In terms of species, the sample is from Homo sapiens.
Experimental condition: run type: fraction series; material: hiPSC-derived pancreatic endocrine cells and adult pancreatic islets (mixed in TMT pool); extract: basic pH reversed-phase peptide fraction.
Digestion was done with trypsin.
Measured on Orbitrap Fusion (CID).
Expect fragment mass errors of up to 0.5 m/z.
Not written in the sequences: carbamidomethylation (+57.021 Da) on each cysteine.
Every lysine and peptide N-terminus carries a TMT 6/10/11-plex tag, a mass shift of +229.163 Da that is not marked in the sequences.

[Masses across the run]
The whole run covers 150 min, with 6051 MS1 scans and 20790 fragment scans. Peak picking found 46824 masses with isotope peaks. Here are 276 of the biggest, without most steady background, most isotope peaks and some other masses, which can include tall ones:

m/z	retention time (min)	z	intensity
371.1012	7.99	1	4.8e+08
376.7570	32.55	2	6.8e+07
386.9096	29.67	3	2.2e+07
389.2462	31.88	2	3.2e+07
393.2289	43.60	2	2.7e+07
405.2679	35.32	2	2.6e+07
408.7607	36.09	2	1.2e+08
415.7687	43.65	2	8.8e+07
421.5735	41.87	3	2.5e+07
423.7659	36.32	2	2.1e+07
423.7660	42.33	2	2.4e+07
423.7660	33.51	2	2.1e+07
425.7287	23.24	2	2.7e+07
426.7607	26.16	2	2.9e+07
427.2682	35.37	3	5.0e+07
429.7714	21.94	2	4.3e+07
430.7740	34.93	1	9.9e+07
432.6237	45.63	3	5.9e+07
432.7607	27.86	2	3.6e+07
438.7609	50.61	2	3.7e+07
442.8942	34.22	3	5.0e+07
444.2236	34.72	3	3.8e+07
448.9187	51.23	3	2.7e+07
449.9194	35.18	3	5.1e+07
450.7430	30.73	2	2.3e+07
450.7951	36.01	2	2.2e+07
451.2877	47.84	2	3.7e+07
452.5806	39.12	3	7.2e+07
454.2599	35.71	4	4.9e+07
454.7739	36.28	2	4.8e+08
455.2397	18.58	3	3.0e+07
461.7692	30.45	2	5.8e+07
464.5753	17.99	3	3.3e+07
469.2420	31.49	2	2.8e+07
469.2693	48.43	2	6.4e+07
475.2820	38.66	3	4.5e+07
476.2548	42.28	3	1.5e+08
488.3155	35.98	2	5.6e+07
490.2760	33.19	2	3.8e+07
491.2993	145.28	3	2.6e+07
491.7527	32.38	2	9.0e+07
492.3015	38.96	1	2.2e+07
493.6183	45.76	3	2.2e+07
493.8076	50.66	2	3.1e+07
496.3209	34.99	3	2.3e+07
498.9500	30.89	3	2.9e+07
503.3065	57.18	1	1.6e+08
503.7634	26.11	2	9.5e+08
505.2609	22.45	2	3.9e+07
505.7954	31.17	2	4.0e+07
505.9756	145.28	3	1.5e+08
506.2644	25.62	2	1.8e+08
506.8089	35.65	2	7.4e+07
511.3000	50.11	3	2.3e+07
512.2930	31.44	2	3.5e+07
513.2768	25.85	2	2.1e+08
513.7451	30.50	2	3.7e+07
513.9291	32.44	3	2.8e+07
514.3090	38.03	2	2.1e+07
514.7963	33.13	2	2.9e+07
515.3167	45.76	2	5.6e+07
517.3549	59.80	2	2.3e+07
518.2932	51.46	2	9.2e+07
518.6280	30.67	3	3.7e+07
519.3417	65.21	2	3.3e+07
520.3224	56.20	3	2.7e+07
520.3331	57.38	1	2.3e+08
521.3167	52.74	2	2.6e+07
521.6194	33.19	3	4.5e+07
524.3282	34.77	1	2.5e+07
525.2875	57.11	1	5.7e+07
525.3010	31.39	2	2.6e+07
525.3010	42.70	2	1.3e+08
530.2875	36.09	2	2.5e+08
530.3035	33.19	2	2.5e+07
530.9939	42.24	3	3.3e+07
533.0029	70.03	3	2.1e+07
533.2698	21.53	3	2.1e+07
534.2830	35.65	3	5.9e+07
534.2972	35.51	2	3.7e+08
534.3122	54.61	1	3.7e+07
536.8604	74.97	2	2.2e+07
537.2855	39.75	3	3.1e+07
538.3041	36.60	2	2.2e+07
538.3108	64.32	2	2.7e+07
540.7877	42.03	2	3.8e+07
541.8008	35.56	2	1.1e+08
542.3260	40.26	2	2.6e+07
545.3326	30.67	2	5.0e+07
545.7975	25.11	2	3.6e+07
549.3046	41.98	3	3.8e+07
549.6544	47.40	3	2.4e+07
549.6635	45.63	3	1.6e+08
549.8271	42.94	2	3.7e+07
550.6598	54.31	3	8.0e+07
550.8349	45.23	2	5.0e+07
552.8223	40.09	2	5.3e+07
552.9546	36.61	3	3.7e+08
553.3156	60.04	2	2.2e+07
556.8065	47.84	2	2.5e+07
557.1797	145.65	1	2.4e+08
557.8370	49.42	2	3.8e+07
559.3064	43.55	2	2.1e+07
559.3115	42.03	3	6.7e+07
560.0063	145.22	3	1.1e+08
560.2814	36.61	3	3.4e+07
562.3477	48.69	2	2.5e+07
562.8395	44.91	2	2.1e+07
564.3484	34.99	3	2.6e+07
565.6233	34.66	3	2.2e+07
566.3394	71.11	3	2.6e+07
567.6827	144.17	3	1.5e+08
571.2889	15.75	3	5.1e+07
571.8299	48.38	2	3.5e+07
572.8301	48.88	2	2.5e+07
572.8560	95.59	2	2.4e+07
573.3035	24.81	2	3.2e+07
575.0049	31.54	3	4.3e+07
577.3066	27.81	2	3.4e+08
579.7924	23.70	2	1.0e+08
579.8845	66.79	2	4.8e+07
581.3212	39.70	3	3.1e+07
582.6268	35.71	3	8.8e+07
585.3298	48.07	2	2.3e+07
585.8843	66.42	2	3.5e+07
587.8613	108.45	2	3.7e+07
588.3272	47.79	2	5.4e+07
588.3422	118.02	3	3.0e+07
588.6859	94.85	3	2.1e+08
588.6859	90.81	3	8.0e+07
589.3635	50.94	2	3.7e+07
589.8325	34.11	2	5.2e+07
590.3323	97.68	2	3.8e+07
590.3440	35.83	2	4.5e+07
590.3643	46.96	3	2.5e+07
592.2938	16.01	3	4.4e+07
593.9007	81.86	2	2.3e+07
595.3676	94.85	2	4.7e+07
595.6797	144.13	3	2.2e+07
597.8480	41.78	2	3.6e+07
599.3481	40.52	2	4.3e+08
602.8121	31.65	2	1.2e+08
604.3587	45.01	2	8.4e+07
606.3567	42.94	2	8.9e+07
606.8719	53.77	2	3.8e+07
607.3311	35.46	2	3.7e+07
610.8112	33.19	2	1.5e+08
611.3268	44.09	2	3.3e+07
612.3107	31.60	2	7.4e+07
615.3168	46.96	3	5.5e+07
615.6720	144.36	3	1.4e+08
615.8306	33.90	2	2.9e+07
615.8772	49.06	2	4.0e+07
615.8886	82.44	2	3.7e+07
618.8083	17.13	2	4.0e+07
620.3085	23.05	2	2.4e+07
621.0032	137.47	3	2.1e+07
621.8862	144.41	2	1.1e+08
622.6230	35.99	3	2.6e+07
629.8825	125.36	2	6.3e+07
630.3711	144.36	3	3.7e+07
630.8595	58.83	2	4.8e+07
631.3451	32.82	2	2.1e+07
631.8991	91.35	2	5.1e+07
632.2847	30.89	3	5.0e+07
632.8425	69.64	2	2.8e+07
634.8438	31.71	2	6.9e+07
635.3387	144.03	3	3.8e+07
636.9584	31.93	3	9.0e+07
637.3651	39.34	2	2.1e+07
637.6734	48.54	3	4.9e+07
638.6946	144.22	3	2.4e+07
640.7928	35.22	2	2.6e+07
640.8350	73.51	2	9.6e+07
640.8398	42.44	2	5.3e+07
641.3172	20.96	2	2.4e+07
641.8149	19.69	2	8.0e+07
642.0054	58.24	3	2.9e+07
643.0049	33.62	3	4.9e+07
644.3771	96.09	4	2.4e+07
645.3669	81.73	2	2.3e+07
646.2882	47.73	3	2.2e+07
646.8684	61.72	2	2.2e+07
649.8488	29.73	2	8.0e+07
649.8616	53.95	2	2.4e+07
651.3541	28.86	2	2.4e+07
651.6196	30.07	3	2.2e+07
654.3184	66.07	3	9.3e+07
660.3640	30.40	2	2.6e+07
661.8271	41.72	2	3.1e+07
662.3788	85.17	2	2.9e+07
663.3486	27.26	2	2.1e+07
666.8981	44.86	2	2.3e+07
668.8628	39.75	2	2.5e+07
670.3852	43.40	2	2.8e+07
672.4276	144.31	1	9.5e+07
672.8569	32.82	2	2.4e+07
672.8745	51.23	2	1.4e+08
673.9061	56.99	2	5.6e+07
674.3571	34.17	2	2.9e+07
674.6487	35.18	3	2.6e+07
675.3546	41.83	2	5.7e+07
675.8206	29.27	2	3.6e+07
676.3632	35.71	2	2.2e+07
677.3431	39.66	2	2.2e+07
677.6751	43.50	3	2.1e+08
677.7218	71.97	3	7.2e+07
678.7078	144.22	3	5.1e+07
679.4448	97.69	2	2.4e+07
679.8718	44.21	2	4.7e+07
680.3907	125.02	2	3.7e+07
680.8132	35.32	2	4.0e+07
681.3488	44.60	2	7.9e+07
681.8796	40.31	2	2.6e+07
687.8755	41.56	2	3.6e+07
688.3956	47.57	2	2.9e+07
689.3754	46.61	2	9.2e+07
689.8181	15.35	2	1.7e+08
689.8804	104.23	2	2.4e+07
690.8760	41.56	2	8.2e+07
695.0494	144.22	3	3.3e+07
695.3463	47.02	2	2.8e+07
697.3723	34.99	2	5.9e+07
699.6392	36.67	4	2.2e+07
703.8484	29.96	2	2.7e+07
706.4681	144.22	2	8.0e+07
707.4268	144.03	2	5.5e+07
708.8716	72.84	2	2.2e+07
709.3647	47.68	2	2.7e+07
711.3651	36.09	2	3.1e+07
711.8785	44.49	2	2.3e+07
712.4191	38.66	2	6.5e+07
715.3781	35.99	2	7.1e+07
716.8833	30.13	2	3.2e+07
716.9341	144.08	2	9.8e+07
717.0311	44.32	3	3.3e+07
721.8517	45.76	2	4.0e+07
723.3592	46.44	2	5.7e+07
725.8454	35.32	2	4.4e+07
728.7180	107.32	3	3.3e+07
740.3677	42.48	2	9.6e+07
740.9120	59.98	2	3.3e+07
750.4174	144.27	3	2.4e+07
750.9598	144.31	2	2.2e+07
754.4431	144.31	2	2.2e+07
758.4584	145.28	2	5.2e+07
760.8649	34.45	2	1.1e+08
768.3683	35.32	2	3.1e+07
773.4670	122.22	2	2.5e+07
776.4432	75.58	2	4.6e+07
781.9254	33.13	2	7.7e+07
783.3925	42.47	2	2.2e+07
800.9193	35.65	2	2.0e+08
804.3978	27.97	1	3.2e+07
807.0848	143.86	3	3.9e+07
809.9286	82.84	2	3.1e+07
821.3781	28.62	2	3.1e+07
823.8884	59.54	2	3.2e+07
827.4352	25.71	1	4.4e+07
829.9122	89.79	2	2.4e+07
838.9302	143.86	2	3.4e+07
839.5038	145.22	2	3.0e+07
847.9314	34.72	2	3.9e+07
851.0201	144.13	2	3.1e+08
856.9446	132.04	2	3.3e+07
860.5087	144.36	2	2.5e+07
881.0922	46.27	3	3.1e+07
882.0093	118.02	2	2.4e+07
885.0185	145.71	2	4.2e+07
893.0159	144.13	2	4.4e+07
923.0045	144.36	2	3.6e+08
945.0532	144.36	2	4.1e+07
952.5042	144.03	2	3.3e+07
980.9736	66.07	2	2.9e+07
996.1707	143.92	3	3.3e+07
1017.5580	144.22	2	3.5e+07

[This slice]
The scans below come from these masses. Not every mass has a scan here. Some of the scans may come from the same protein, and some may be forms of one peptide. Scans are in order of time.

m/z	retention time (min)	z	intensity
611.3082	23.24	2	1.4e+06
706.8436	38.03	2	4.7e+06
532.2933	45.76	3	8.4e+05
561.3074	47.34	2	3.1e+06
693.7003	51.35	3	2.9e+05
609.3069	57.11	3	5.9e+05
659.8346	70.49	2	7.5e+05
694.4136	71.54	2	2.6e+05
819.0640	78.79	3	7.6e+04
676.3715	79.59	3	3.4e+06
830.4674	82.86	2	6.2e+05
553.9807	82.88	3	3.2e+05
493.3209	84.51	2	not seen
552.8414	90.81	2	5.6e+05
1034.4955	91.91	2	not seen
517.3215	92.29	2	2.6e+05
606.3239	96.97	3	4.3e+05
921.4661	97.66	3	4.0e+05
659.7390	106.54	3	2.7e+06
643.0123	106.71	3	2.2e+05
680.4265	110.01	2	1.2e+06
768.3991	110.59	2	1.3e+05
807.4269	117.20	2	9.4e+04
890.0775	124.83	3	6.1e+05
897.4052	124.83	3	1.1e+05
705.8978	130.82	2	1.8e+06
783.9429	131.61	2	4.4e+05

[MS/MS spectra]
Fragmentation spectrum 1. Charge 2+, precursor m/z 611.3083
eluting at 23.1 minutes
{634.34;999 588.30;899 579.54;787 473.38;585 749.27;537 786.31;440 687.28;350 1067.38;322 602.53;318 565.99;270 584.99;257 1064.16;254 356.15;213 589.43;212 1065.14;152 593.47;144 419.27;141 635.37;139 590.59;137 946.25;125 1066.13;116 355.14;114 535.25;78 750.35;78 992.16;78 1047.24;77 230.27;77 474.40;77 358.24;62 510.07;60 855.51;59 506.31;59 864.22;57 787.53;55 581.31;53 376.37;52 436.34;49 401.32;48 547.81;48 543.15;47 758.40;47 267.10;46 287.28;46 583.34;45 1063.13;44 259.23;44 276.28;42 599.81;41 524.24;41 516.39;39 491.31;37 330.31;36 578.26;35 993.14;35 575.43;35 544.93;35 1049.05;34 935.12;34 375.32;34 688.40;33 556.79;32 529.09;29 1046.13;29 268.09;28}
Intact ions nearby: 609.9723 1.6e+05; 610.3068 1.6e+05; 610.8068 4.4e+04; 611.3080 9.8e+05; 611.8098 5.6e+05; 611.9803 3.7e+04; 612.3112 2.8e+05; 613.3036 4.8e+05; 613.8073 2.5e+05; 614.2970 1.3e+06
Peak assignments: 276.28 -> y2; 287.28 -> b1; 330.31 -> a2; 358.24 -> b2; 419.27 -> y3-NH3; 436.34 -> y3; 473.38 -> b3; 474.40 -> b3 iso1; 535.25 -> y4; 588.30 -> b4; 589.43 -> b4 iso1; 602.53 -> parent-H2O++; 634.34 -> y5; 635.37 -> y5 iso1; 687.28 -> b5; 688.40 -> b5 iso1; 749.27 -> y6; 750.35 -> y6 iso1; 758.40 -> a6; 786.31 -> b6; 864.22 -> y7; 946.25 -> b7
Peptide matches:
- GADDVVCTR, near certain
From: Cellular retinoic acid-binding protein 1 (CRABP1, P29762)

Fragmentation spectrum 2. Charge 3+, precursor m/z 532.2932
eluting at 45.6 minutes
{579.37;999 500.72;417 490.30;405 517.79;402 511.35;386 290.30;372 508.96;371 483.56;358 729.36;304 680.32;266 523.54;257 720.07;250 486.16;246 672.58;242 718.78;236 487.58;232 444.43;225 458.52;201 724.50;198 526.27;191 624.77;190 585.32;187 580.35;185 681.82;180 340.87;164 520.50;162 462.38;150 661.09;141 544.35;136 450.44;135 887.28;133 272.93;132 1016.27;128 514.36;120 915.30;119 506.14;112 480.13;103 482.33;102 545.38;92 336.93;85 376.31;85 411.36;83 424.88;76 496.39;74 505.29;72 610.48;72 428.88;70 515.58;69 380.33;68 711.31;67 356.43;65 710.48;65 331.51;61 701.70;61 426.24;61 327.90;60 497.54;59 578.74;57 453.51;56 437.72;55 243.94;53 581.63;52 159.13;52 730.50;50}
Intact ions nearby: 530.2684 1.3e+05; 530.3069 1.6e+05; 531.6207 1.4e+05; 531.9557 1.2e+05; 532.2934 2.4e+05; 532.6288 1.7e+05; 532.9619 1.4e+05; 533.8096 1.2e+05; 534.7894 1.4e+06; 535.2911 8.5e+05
Peak assignments: 159.13 -> immonium W; 290.30 -> y5++; 340.87 -> y6++; 424.88 -> y7-H2O++; 458.52 -> b6++; 462.38 -> y8++; 482.33 -> y4; 486.16 -> b2; 506.14 -> y9++; 508.96 -> b7++; 526.27 -> parent-H2O+++; 579.37 -> y5; 580.35 -> y5 iso1; 585.32 -> b3; 680.32 -> y6; 729.36 -> b5; 730.50 -> b5 iso1
Peptide matches:
- QQVSGWTPAHVR, near certain
From: Ribonuclease P protein subunit p38 (RPP38, P78345)

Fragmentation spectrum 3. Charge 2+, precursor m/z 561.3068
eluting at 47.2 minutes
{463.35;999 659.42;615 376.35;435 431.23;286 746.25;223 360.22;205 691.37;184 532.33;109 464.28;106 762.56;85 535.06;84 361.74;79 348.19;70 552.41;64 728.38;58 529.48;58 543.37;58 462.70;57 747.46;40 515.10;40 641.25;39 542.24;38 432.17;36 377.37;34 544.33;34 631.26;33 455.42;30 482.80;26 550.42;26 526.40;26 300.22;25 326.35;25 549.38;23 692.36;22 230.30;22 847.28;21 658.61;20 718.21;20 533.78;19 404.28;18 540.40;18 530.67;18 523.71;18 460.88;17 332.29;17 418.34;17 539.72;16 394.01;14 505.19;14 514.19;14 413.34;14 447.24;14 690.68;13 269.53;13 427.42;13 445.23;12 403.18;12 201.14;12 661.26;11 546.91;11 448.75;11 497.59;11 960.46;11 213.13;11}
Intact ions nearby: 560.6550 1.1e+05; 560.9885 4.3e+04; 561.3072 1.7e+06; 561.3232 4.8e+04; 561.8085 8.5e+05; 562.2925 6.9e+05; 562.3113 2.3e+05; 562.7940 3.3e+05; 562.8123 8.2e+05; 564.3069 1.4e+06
Peak assignments: nothing assigned
Peptide matches: none found

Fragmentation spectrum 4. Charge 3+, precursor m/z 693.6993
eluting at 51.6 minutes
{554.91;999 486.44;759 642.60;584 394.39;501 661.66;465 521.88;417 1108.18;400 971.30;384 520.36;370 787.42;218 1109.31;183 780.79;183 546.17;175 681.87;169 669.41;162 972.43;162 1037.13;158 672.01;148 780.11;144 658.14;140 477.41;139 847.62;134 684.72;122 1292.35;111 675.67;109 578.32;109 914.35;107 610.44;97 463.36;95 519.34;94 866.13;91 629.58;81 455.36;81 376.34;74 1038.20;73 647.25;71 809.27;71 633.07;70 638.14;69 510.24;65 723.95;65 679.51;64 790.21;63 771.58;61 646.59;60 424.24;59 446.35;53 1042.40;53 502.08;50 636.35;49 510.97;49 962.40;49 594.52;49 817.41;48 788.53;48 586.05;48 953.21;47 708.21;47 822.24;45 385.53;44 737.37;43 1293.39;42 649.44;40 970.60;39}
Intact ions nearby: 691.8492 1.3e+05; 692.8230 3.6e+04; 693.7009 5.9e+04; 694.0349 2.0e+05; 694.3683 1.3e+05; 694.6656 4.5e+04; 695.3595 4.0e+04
Peak assignments: 394.39 -> y6++; 486.44 -> y8++; 502.08 -> y3-H2O; 520.36 -> y3; 521.88 -> y9++; 554.91 -> b8++; 629.58 -> y11++; 633.07 -> y4; 646.59 -> b10++; 708.21 -> b4; 780.79 -> b13++; 787.42 -> y6; 788.53 -> y6 iso1; 822.24 -> b5; 971.30 -> y8; 972.43 -> y8 iso1; 1037.13 -> b7; 1038.20 -> b7 iso1; 1042.40 -> y9; 1108.18 -> b8; 1109.31 -> b8 iso1; 1292.35 -> b10; 1293.39 -> b10 iso1
Peptide matches:
- NSYNNSQAPSPGLGSK, near certain
From: AF4/FMR2 family member 4 (AFF4, Q9UHB7)

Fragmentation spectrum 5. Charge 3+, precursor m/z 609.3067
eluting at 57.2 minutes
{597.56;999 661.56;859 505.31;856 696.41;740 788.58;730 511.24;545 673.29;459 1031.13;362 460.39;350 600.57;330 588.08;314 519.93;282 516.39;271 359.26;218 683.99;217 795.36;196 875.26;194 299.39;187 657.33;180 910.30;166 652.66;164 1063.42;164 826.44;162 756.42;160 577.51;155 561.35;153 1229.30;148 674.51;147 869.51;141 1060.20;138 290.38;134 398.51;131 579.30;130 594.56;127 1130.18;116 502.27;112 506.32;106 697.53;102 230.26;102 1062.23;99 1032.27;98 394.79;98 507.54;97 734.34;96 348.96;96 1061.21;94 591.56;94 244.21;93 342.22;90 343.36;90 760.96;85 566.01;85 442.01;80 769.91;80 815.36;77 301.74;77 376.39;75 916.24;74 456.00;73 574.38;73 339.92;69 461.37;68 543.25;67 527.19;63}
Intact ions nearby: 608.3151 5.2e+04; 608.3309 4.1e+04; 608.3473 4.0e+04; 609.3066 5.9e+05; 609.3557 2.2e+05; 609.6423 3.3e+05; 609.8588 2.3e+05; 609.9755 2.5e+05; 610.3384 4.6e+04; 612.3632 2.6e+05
Peak assignments: 299.39 -> y5++; 301.74 -> b3++; 342.22 -> y3-NH3; 348.96 -> y6++; 359.26 -> y3; 398.51 -> y7++; 456.00 -> y8++; 460.39 -> y4; 461.37 -> y4 iso1; 505.31 -> b2; 506.32 -> b2 iso1; 516.39 -> b7++; 519.93 -> y9++; 566.01 -> b8++; 574.38 -> a3; 577.51 -> y10++; 579.30 -> y5-H2O; 597.56 -> y5; 661.56 -> y12++; 673.29 -> b4; 683.99 -> b10++; 696.41 -> y6; 697.53 -> y6 iso1; 734.34 -> b11++; 760.96 -> b12-H2O++; 769.91 -> b12++; 788.58 -> b5; 795.36 -> y7; 826.44 -> b13++; 916.24 -> b6
Peptide matches:
- CDPADQDVVHTALR, near certain
From: Mitochondrial coenzyme A diphosphatase NUDT8 (NUDT8, Q8WV74)

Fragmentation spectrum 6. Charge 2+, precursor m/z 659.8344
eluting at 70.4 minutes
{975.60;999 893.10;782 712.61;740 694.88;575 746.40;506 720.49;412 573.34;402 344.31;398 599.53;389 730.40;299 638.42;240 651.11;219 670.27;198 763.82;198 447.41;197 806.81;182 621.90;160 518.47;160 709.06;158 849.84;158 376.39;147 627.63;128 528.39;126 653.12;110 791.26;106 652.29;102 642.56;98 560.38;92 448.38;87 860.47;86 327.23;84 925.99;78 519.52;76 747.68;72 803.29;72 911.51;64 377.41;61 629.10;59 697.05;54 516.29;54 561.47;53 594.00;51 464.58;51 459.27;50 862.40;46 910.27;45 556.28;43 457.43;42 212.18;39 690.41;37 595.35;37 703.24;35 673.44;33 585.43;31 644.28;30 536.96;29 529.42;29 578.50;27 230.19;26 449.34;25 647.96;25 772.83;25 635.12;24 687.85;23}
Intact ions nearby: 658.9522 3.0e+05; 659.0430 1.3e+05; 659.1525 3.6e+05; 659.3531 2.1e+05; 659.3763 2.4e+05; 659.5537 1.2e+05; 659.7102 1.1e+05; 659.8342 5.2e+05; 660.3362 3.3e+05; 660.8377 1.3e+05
Peak assignments: 230.19 -> y2-NH3; 327.23 -> y3-NH3; 344.31 -> y3 or b1; 457.43 -> b2; 459.27 -> y4; 516.29 -> y5; 528.39 -> b3; 529.42 -> b3 iso1; 556.28 -> y6-NH3; 573.34 -> y6; 599.53 -> b4; 651.11 -> parent-H2O++; 720.49 -> y7; 746.40 -> b5; 791.26 -> y8; 860.47 -> b7; 862.40 -> y9; 975.60 -> y10 or b8
Peptide matches:
- NIAAFGGDPNN, near certain
From: Bile salt-activated lipase (CEL, P19835)

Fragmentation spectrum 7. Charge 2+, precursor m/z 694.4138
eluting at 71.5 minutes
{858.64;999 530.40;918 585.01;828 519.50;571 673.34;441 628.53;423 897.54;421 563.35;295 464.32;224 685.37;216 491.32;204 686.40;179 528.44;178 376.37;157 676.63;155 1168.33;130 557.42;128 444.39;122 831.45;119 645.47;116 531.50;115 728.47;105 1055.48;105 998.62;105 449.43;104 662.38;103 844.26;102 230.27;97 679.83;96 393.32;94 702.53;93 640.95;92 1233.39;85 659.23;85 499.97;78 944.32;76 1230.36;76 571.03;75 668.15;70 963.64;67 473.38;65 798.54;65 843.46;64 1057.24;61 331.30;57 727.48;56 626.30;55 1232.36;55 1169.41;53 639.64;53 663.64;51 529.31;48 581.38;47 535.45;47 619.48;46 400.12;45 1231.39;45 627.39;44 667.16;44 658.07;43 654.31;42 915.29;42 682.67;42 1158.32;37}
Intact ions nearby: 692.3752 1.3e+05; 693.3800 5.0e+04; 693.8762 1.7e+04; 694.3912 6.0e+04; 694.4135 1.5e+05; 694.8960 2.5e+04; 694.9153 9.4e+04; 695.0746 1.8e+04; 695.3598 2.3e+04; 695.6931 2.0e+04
Peak assignments: 331.30 -> b1; 376.37 -> y1; 444.39 -> b2; 473.38 -> y2; 530.40 -> y3; 531.50 -> y3 iso1; 557.42 -> b3; 645.47 -> y4; 702.53 -> y5; 831.45 -> y6; 858.64 -> b6; 897.54 -> b7-H2O
Peptide matches:
- TLLEGDGPK, near certain
From: Cellular retinoic acid-binding protein 1 (CRABP1, P29762)

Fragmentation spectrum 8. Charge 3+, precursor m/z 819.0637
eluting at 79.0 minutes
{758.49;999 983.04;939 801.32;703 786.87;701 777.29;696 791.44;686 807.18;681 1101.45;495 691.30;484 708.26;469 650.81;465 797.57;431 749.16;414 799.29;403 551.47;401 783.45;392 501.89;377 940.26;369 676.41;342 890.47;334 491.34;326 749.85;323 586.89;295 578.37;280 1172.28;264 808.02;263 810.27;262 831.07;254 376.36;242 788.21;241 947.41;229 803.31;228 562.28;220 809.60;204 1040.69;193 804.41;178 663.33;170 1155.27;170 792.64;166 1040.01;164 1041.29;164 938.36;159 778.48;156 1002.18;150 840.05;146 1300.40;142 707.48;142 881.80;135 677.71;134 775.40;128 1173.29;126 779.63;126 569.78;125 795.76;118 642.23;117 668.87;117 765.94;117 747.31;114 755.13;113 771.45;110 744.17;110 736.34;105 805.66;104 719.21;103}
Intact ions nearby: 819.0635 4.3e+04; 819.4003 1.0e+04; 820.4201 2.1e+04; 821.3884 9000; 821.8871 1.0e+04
Peak assignments: 376.36 -> y1; 491.34 -> y2; 501.89 -> b6++; 551.47 -> b7++; 562.28 -> y3; 578.37 -> y8++; 586.89 -> b8++; 650.81 -> b9++; 676.41 -> y4; 677.71 -> y10++; 708.26 -> b10++; 744.17 -> b4; 758.49 -> b11++; 777.29 -> y5; 778.48 -> y5 iso1; 840.05 -> b12++; 890.47 -> b13++; 938.36 -> b14-H2O++; 940.26 -> y6; 947.41 -> b14++; 983.04 -> b15++; 1002.18 -> b6; 1040.69 -> b16++; 1041.29 -> y7; 1101.45 -> b7; 1172.28 -> b8; 1173.29 -> b8 iso1; 1300.40 -> b9
Peptide matches:
- HDDFEEVAQNTYTNADK, near certain
From: Kalirin (KALRN, O60229)

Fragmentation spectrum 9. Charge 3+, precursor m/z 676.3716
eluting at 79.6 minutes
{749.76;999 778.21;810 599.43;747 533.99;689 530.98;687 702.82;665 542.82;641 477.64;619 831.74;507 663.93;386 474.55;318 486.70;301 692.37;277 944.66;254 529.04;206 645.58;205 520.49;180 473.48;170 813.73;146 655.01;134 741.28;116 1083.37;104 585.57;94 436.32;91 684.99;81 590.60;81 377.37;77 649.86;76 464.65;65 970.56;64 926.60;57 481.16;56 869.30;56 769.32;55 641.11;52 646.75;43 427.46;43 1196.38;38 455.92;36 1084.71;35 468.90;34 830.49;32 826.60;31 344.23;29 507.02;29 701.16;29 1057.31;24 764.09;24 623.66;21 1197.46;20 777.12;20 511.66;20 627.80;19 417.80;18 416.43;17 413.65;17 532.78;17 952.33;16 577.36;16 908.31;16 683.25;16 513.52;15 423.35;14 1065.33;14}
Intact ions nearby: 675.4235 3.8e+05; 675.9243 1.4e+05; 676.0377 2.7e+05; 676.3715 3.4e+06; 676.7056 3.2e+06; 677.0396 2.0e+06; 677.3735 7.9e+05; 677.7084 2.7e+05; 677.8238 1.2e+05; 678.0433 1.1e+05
Against scan 7, the neutral mass is about 639.28 Da heavier. Recurring here: scan 7's y2, y4, y5 and y6. Shifted by that mass: scan 7's b1 to 970.56 (b6 here).
Peak assignments: 473.48 -> y2; 520.49 -> y8-H2O++; 645.58 -> y4; 646.75 -> y4 iso1; 692.37 -> b10++; 702.82 -> y5; 741.28 -> b4 or b11-NH3++; 749.76 -> b11++; 778.21 -> b12++; 826.60 -> b13++; 831.74 -> y6; 926.60 -> y7-H2O; 944.66 -> y7; 970.56 -> b6
Peptide matches:
- IHCTQTLLEGDGPK, near certain
From: Cellular retinoic acid-binding protein 1 (CRABP1, P29762)

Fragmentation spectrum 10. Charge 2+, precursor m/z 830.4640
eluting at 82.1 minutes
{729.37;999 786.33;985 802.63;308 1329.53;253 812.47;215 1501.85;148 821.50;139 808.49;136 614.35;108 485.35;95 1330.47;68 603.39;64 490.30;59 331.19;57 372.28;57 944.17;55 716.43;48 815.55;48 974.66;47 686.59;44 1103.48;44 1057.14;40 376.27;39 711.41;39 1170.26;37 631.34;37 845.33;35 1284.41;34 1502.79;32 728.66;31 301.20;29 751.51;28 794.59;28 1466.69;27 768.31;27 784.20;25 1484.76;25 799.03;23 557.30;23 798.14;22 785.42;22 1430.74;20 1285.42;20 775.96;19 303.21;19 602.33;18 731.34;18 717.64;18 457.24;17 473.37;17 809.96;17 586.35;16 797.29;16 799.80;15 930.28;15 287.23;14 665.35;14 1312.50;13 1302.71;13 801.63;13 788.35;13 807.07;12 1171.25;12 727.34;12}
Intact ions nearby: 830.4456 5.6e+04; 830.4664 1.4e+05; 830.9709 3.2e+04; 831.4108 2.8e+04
Peak assignments: 331.19 -> b1; 376.27 -> y1; 490.30 -> y2; 557.30 -> b3; 603.39 -> y3; 716.43 -> y4; 815.55 -> b5; 821.50 -> parent-H2O++; 845.33 -> y5; 974.66 -> y6; 1103.48 -> y7; 1329.53 -> y9; 1330.47 -> y9 iso1
Peptide matches:
- TPEEEEILNK, near certain
From: Small ribosomal subunit protein eS8 (RPS8, P62241)

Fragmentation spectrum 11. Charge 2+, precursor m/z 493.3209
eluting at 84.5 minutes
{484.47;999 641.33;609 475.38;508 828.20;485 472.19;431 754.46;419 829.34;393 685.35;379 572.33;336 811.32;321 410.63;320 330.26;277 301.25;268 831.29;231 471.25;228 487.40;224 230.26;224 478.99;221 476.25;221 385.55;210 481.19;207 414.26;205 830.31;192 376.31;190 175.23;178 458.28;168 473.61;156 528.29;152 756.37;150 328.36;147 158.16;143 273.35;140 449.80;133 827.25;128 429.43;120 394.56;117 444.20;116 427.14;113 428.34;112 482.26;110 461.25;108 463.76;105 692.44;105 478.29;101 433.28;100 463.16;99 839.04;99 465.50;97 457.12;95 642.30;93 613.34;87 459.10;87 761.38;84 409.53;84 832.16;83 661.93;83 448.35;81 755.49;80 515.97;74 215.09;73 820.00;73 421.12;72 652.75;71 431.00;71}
Peak assignments: 175.23 -> y1; 215.09 -> y2-NH3; 301.25 -> b1; 414.26 -> b2; 458.28 -> y4; 471.25 -> b3; 484.47 -> parent-H2O++; 528.29 -> b4; 572.33 -> y6; 641.33 -> b5; 642.30 -> b5 iso1; 685.35 -> y7; 754.46 -> b6; 755.49 -> b6 iso1
Peptide matches:
- ALGGLLGR, near certain
From: Cytoplasmic dynein 2 heavy chain 1 (DYNC2H1, Q8NCM8)

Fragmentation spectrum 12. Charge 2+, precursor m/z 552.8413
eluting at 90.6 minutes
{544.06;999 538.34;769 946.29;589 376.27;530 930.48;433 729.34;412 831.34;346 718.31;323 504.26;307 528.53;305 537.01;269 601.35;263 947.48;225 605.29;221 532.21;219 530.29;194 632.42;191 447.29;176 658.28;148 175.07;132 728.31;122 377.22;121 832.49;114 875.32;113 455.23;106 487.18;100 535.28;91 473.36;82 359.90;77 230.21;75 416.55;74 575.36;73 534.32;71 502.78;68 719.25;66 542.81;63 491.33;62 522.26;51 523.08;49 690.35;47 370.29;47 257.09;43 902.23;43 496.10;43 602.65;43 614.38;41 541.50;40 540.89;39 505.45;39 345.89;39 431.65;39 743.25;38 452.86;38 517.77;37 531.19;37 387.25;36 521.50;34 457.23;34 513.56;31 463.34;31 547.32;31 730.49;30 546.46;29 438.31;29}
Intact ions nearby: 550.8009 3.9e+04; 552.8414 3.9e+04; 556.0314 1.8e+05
Peak assignments: 175.07 -> y1; 257.09 -> y2-NH3; 387.25 -> y3; 463.34 -> a2; 491.33 -> b2; 544.06 -> parent-H2O++; 605.29 -> b3; 614.38 -> y5; 690.35 -> a4; 718.31 -> b4; 719.25 -> b4 iso1; 728.31 -> y6; 831.34 -> b5; 832.49 -> b5 iso1; 930.48 -> b6
Peptide matches:
- FNNILVR, near certain
From: Arylacetamide deacetylase (AADAC, P22760)

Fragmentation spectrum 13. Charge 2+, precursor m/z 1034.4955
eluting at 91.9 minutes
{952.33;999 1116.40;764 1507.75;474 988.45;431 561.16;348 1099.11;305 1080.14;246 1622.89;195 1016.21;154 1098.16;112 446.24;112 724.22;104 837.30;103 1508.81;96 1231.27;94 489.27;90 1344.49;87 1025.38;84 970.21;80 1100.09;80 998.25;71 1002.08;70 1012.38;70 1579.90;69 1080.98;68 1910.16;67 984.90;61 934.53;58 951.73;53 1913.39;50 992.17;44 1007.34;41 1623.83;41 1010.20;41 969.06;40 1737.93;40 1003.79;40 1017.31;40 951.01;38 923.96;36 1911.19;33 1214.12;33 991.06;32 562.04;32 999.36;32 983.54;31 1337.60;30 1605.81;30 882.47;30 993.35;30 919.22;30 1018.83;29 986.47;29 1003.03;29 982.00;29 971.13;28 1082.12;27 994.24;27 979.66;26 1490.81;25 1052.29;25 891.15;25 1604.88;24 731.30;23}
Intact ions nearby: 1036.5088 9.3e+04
Peak assignments: 446.24 -> b2; 489.27 -> y4; 561.16 -> b3; 562.04 -> b3 iso1; 724.22 -> b4; 731.30 -> y6; 837.30 -> b5; 934.53 -> b6-H2O; 952.33 -> b6; 970.21 -> y8-H2O; 971.13 -> y8-H2O iso1; 988.45 -> y8; 1025.38 -> parent-H2O++; 1080.14 -> b7; 1080.98 -> b7 iso1; 1116.40 -> y9; 1231.27 -> y10; 1337.60 -> b9; 1344.49 -> y11; 1507.75 -> y12; 1508.81 -> y12 iso1; 1622.89 -> y13; 1623.83 -> y13 iso1
Peptide matches:
- TDDYLDQPCLETVNR, near certain
From: Rab GDP dissociation inhibitor alpha (GDI1, P31150)

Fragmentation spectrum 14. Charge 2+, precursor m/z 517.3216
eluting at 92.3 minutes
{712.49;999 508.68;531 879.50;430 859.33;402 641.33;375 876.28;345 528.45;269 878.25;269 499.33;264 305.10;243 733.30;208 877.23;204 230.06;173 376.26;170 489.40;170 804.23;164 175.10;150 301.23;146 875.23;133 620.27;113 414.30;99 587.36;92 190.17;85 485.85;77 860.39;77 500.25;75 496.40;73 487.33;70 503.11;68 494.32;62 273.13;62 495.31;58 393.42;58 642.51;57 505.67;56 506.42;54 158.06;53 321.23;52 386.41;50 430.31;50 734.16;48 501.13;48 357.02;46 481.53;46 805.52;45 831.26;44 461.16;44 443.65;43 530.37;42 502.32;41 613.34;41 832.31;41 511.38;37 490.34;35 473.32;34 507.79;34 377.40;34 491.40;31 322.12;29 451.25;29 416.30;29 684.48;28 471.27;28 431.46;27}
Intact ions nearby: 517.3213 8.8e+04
Peak assignments: 158.06 -> y1-NH3; 175.10 -> y1; 273.13 -> a1; 301.23 -> b1; 305.10 -> y2-NH3; 376.26 -> y3-NH3; 377.40 -> y3-NH3 iso1; 386.41 -> a2; 414.30 -> b2; 489.40 -> y4-NH3; 490.34 -> y4-NH3 iso1; 506.42 -> y4; 508.68 -> parent-H2O++; 511.38 -> b3-NH3; 528.45 -> b3; 620.27 -> y5; 641.33 -> b4; 642.51 -> b4 iso1; 712.49 -> b5; 733.30 -> y6; 734.16 -> y6 iso1; 859.33 -> b6; 860.39 -> b6 iso1
Peptide matches:
- ALNLAFR, near certain
From: Histone lysine demethylase PHF8 (PHF8, Q9UPP1)

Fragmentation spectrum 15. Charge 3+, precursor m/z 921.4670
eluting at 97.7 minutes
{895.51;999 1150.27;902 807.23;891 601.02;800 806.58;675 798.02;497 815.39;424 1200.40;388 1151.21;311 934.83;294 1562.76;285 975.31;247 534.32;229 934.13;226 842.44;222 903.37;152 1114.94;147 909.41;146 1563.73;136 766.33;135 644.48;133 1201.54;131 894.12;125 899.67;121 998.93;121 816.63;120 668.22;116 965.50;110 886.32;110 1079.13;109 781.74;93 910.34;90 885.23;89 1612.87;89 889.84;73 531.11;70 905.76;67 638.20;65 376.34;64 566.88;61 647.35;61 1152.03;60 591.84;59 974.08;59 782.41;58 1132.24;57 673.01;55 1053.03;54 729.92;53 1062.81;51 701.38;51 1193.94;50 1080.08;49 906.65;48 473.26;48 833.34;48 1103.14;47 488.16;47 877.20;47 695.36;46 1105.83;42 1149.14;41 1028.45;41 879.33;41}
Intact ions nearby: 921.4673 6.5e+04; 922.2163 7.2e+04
Peak assignments: 473.26 -> b3-H2O; 488.16 -> y7++; 534.32 -> y3; 601.02 -> y10++; 638.20 -> b4; 644.48 -> y11++; 647.35 -> y4; 695.36 -> b5; 766.33 -> b6; 781.74 -> b16++; 798.02 -> y16-H2O++; 807.23 -> y16++; 815.39 -> y6; 833.34 -> y17-H2O++; 842.44 -> y17++; 886.32 -> y18++; 894.12 -> b19++; 895.51 -> b7; 934.83 -> y19++; 965.50 -> b20-H2O++; 975.31 -> y7; 998.93 -> y20++; 1028.45 -> y8-H2O; 1062.81 -> y22++; 1114.94 -> b23++; 1150.27 -> b10; 1151.21 -> b10 iso1; 1193.94 -> b25++; 1200.40 -> y10; 1201.54 -> y10 iso1; 1562.76 -> b16; 1563.73 -> b16 iso1; 1612.87 -> y16
Peptide matches:
- SSSFGAEPSAPGGGGSPGACPALGTK, near certain
From: Reticulon-3 (RTN3, O95197)

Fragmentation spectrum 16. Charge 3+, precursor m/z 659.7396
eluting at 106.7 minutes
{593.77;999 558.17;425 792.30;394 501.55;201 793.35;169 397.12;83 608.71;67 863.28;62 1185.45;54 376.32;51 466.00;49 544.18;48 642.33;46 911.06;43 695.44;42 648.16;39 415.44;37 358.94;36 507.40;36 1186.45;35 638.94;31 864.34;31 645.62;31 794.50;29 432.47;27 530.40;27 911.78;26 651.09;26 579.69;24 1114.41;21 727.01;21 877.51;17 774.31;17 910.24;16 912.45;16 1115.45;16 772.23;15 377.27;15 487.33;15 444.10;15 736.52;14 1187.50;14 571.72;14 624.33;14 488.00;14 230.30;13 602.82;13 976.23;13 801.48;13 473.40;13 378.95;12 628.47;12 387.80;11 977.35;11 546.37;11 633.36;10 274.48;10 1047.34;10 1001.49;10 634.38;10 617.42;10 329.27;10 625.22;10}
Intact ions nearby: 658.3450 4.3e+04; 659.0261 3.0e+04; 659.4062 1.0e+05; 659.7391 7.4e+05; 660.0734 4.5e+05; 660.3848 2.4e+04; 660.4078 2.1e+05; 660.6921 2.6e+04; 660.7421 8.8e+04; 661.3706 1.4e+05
Peak assignments: 358.94 -> b2++; 376.32 -> y1; 377.27 -> y1 iso1; 432.47 -> b3++; 501.55 -> y7++; 558.17 -> y8++; 645.62 -> b7++; 792.30 -> b10-H2O++
Peptide matches:
- KEM(+15.99)ISLLSPQK, toss-up
From: Afadin- and alpha-actinin-binding protein (SSX2IP, Q9Y2D8), if the peptide is right

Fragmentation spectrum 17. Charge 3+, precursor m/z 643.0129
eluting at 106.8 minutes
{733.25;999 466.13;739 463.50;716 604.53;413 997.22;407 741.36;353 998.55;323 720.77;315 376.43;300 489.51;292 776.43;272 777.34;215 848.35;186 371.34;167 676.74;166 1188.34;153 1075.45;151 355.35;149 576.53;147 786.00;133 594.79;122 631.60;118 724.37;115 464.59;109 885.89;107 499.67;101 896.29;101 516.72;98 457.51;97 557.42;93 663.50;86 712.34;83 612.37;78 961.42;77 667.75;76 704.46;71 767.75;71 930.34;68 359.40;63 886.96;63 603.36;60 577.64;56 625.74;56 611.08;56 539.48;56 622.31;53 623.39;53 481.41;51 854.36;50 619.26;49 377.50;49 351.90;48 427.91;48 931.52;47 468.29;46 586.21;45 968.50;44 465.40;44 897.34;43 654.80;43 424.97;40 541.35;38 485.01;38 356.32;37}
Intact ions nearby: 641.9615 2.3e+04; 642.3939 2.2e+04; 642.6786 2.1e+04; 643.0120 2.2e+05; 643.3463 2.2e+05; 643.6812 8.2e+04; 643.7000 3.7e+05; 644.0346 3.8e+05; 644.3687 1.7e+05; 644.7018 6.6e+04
Peak assignments: 359.40 -> y1-NH3; 376.43 -> y1; 377.50 -> y1 iso1; 463.50 -> y2; 464.59 -> y2 iso1; 466.13 -> y6++; 499.67 -> b6++; 516.72 -> y7++; 576.53 -> y3; 577.64 -> y3 iso1; 612.37 -> b8++; 676.74 -> b9++; 704.46 -> y4; 733.25 -> b10++; 776.43 -> b11++
Peptide matches:
- TYESWTPEQISK, near certain
From: Cytoplasmic dynein 2 heavy chain 1 (DYNC2H1, Q8NCM8)

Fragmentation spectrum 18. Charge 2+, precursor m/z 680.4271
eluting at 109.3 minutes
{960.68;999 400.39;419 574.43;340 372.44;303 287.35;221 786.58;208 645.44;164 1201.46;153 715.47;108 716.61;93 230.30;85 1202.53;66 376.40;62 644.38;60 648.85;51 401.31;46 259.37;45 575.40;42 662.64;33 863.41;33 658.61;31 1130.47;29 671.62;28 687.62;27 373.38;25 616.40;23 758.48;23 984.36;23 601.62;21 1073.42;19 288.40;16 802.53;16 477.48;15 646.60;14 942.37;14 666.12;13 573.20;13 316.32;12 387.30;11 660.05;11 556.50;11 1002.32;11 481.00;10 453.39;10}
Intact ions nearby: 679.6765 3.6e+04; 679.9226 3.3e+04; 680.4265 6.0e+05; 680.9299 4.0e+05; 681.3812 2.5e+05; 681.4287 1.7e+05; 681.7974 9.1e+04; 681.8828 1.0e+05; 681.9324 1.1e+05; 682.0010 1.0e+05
Peak assignments: 259.37 -> a1; 287.35 -> b1; 372.44 -> a2; 376.40 -> y1; 400.39 -> b2; 401.31 -> b2 iso1; 477.48 -> y2; 574.43 -> y3; 575.40 -> y3 iso1; 616.40 -> a4; 644.38 -> b4; 645.44 -> y4; 646.60 -> y4 iso1; 671.62 -> parent-H2O++; 687.62 -> a5; 715.47 -> b5; 758.48 -> a6; 786.58 -> b6; 960.68 -> y7
Peptide matches:
- GIPFAAPTK, near certain
From: Bile salt-activated lipase (CEL, P19835)

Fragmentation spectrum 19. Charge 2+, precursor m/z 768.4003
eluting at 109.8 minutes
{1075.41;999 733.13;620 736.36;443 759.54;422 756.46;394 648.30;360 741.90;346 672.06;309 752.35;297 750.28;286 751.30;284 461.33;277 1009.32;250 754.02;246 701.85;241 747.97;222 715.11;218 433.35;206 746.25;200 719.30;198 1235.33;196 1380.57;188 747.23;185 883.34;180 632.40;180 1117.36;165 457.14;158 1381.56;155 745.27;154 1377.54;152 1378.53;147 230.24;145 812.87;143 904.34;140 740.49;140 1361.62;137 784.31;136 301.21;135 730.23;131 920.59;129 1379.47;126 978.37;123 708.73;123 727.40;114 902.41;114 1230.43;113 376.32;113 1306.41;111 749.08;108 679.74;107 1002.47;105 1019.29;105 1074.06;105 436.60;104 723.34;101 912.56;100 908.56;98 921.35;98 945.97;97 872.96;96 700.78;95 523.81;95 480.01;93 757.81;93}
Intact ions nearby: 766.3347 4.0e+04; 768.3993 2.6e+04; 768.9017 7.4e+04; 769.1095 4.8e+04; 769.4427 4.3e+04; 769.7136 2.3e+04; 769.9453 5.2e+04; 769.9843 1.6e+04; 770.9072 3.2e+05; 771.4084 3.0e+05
Peak assignments: 301.21 -> b1; 461.33 -> b2; 752.35 -> y6; 759.54 -> parent-H2O++; 784.31 -> b5; 883.34 -> b6; 978.37 -> y8; 1075.41 -> y9; 1117.36 -> b8; 1230.43 -> b9; 1235.33 -> y10; 1361.62 -> b10
Peptide matches:
- ACPPEVYAIMR, near certain
From: High affinity nerve growth factor receptor (NTRK1, P04629)

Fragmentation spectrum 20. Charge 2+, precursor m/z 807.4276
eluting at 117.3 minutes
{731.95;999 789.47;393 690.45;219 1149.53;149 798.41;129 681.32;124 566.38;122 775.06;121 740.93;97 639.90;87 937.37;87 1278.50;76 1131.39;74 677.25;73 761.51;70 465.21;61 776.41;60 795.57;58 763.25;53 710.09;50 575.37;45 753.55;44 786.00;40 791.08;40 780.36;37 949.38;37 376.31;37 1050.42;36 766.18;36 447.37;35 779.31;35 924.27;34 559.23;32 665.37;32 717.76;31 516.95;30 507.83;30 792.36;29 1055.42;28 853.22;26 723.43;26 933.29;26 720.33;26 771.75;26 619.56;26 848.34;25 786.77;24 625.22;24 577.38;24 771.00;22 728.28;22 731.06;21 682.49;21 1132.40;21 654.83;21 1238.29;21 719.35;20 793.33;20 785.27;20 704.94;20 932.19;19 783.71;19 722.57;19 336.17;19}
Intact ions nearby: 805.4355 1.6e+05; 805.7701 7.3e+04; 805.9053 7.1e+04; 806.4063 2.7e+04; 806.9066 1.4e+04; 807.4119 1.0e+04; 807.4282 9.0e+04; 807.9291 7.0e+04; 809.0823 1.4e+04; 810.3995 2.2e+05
Peak assignments: 336.17 -> y3; 465.21 -> y4; 559.23 -> b3-H2O; 577.38 -> b3; 665.37 -> y6; 690.45 -> b4; 761.51 -> b5; 766.18 -> y7; 798.41 -> parent-H2O++; 848.34 -> b6; 853.22 -> y8; 924.27 -> y9; 949.38 -> b7; 1050.42 -> b8; 1149.53 -> b9
Peptide matches:
- YIAIASTTVETTD, near certain
From: Rab GDP dissociation inhibitor alpha (GDI1, P31150)

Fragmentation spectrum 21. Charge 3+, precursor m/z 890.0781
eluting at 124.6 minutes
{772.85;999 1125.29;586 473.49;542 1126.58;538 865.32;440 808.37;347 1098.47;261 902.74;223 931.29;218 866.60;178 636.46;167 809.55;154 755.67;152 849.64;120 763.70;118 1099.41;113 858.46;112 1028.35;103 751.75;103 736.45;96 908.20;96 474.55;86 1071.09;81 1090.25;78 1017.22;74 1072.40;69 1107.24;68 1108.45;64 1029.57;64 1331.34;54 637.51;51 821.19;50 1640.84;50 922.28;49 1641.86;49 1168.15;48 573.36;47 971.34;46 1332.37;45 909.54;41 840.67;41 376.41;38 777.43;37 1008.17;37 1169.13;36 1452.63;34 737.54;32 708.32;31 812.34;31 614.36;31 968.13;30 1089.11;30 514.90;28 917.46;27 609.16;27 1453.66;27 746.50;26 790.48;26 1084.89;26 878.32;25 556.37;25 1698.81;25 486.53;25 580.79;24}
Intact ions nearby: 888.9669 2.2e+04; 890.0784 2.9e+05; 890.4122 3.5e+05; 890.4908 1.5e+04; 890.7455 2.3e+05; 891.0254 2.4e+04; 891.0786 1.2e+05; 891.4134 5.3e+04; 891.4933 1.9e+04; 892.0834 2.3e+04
Peak assignments: 473.49 -> y2; 474.55 -> y2 iso1; 514.90 -> y7++; 573.36 -> b3; 636.46 -> y3; 637.51 -> y3 iso1; 736.45 -> b4; 737.54 -> b4 iso1; 746.50 -> b11-H2O++; 755.67 -> b11++; 763.70 -> y12-H2O++ or y12-NH3++; 790.48 -> y5-H2O; 808.37 -> y5; 809.55 -> y5 iso1; 849.64 -> b13++; 865.32 -> b5; 902.74 -> y14++; 931.29 -> b14++; 971.34 -> y6; 1028.35 -> y7; 1098.47 -> b17++; 1125.29 -> b7; 1452.63 -> b10; 1453.66 -> b10 iso1; 1640.84 -> b12; 1641.86 -> b12 iso1
Peptide matches:
- VEDYEPYPDDGMGYGDYPK, near certain
From: NADH dehydrogenase [ubiquinone] 1 beta subcomplex subunit 8, mitochondrial (NDUFB8, O95169)

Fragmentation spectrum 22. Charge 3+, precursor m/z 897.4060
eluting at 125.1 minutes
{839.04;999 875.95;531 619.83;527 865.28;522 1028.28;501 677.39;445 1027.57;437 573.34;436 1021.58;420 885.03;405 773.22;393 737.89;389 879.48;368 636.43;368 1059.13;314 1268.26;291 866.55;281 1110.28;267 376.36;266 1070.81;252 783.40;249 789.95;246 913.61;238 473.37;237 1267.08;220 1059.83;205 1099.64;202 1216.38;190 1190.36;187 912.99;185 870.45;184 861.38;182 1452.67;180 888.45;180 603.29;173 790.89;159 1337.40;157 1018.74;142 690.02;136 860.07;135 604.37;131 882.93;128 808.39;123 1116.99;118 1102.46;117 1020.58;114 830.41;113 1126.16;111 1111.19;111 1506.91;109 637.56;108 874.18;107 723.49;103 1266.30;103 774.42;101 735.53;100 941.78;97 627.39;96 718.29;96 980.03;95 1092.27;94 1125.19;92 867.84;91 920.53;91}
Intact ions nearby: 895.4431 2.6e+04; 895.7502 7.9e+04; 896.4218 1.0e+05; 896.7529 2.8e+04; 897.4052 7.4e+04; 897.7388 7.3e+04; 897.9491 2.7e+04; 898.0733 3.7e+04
Compared with scan 21, the neutral mass is about 21.98 Da heavier. The peaks in common include scan 21's b3, y2, y3 and y5. Shifted by that mass, divided by the ion's charge: scan 21's y14++ to 913.61.
Peak assignments: 376.36 -> y1 or y4++; 473.37 -> y2; 573.34 -> b3; 636.43 -> y3; 637.56 -> y3 iso1; 677.39 -> y10++; 737.89 -> b10++; 783.40 -> y12++; 808.39 -> y5; 865.28 -> y13++; 913.61 -> y14++; 941.78 -> b14++; 1028.28 -> b16++; 1059.83 -> y16++; 1116.99 -> y17++
Peptide matches:
- VEDYEPYPDDGMGYGDYPK + a sodium ion in place of a proton (+21.982 Da) (site open), very likely
From: NADH dehydrogenase [ubiquinone] 1 beta subcomplex subunit 8, mitochondrial (NDUFB8, O95169)

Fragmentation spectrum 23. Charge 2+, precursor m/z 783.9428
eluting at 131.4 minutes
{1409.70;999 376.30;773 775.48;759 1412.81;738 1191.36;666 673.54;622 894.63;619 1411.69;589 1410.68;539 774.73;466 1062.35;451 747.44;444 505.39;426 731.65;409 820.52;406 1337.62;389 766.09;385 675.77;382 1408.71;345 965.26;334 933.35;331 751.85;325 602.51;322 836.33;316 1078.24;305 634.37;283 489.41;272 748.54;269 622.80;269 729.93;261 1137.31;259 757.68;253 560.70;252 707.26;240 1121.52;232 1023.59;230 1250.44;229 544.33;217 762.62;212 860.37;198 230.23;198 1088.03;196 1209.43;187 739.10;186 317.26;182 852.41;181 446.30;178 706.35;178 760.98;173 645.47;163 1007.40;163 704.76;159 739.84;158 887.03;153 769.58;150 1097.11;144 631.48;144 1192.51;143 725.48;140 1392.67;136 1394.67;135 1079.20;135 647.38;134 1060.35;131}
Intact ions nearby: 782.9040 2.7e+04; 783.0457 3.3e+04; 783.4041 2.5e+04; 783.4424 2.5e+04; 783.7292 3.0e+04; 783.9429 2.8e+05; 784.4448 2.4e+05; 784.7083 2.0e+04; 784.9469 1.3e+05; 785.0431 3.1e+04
Peak assignments: 317.26 -> b1; 376.30 -> y1; 505.39 -> y2; 544.33 -> b3; 634.37 -> y3; 673.54 -> b4; 747.44 -> y4; 748.54 -> y4 iso1; 774.73 -> parent-H2O++; 820.52 -> b5; 894.63 -> y5; 933.35 -> b6; 1023.59 -> y6; 1062.35 -> b7
Peptide matches:
- SLNEFLEEK, near certain
From: Cytoplasmic dynein 2 heavy chain 1 (DYNC2H1, Q8NCM8)

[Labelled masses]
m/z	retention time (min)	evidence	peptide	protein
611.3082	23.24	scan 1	GADDVVCTR	CRABP1
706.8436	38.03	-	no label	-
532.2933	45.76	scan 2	QQVSGWTPAHVR	RPP38
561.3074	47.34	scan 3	no label	-
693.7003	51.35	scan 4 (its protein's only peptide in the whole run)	NSYNNSQAPSPGLGSK	AFF4 (rests on one peptide)
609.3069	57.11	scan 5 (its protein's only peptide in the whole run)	CDPADQDVVHTALR	NUDT8 (rests on one peptide)
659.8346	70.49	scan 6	NIAAFGGDPNN	CEL
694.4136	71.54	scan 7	TLLEGDGPK	CRABP1
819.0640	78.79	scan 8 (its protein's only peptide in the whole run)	HDDFEEVAQNTYTNADK	KALRN (rests on one peptide)
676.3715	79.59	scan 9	IHCTQTLLEGDGPK	CRABP1
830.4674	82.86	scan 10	TPEEEEILNK	RPS8
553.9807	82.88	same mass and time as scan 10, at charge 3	TPEEEEILNK	RPS8
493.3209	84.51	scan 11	ALGGLLGR	DYNC2H1
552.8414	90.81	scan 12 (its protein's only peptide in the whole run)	FNNILVR	AADAC (rests on one peptide)
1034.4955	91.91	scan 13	TDDYLDQPCLETVNR	GDI1
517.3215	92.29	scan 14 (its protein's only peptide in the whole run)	ALNLAFR	PHF8 (rests on one peptide)
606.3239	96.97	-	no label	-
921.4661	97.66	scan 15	SSSFGAEPSAPGGGGSPGACPALGTK	RTN3
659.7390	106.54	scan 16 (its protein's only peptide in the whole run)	KEM(+15.99)ISLLSPQK (only a guess)	SSX2IP, if the peptide is right (rests on one peptide)
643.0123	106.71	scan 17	TYESWTPEQISK	DYNC2H1
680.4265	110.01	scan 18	GIPFAAPTK	CEL
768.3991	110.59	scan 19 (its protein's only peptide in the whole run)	ACPPEVYAIMR	NTRK1 (rests on one peptide)
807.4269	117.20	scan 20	YIAIASTTVETTD	GDI1
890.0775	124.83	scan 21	VEDYEPYPDDGMGYGDYPK	NDUFB8
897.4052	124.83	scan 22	VEDYEPYPDDGMGYGDYPK with a sodium ion in place of a proton (+21.982 Da); the site is not settled	NDUFB8
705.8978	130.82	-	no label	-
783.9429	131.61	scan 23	SLNEFLEEK	DYNC2H1

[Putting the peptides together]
- Scans 1, 7 and 9: 3 peptides of Cellular retinoic acid-binding protein 1 (CRABP1, P29762). These scans cover residues 94-107 and 124-132 of its 137 residues.
- Scans 6 and 18: 2 peptides of Bile salt-activated lipase (CEL, P19835). These scans cover residues 52-60 and 197-207 of its 753 residues.
- Scans 11, 17 and 23: 3 peptides of Cytoplasmic dynein 2 heavy chain 1 (DYNC2H1, Q8NCM8). These scans cover residues 1414-1422, 1701-1708 and 3843-3854 of its 4307 residues.
- Scans 13 and 20: 2 peptides of Rab GDP dissociation inhibitor alpha (GDI1, P31150). These scans cover residues 194-208 and 349-361 of its 447 residues.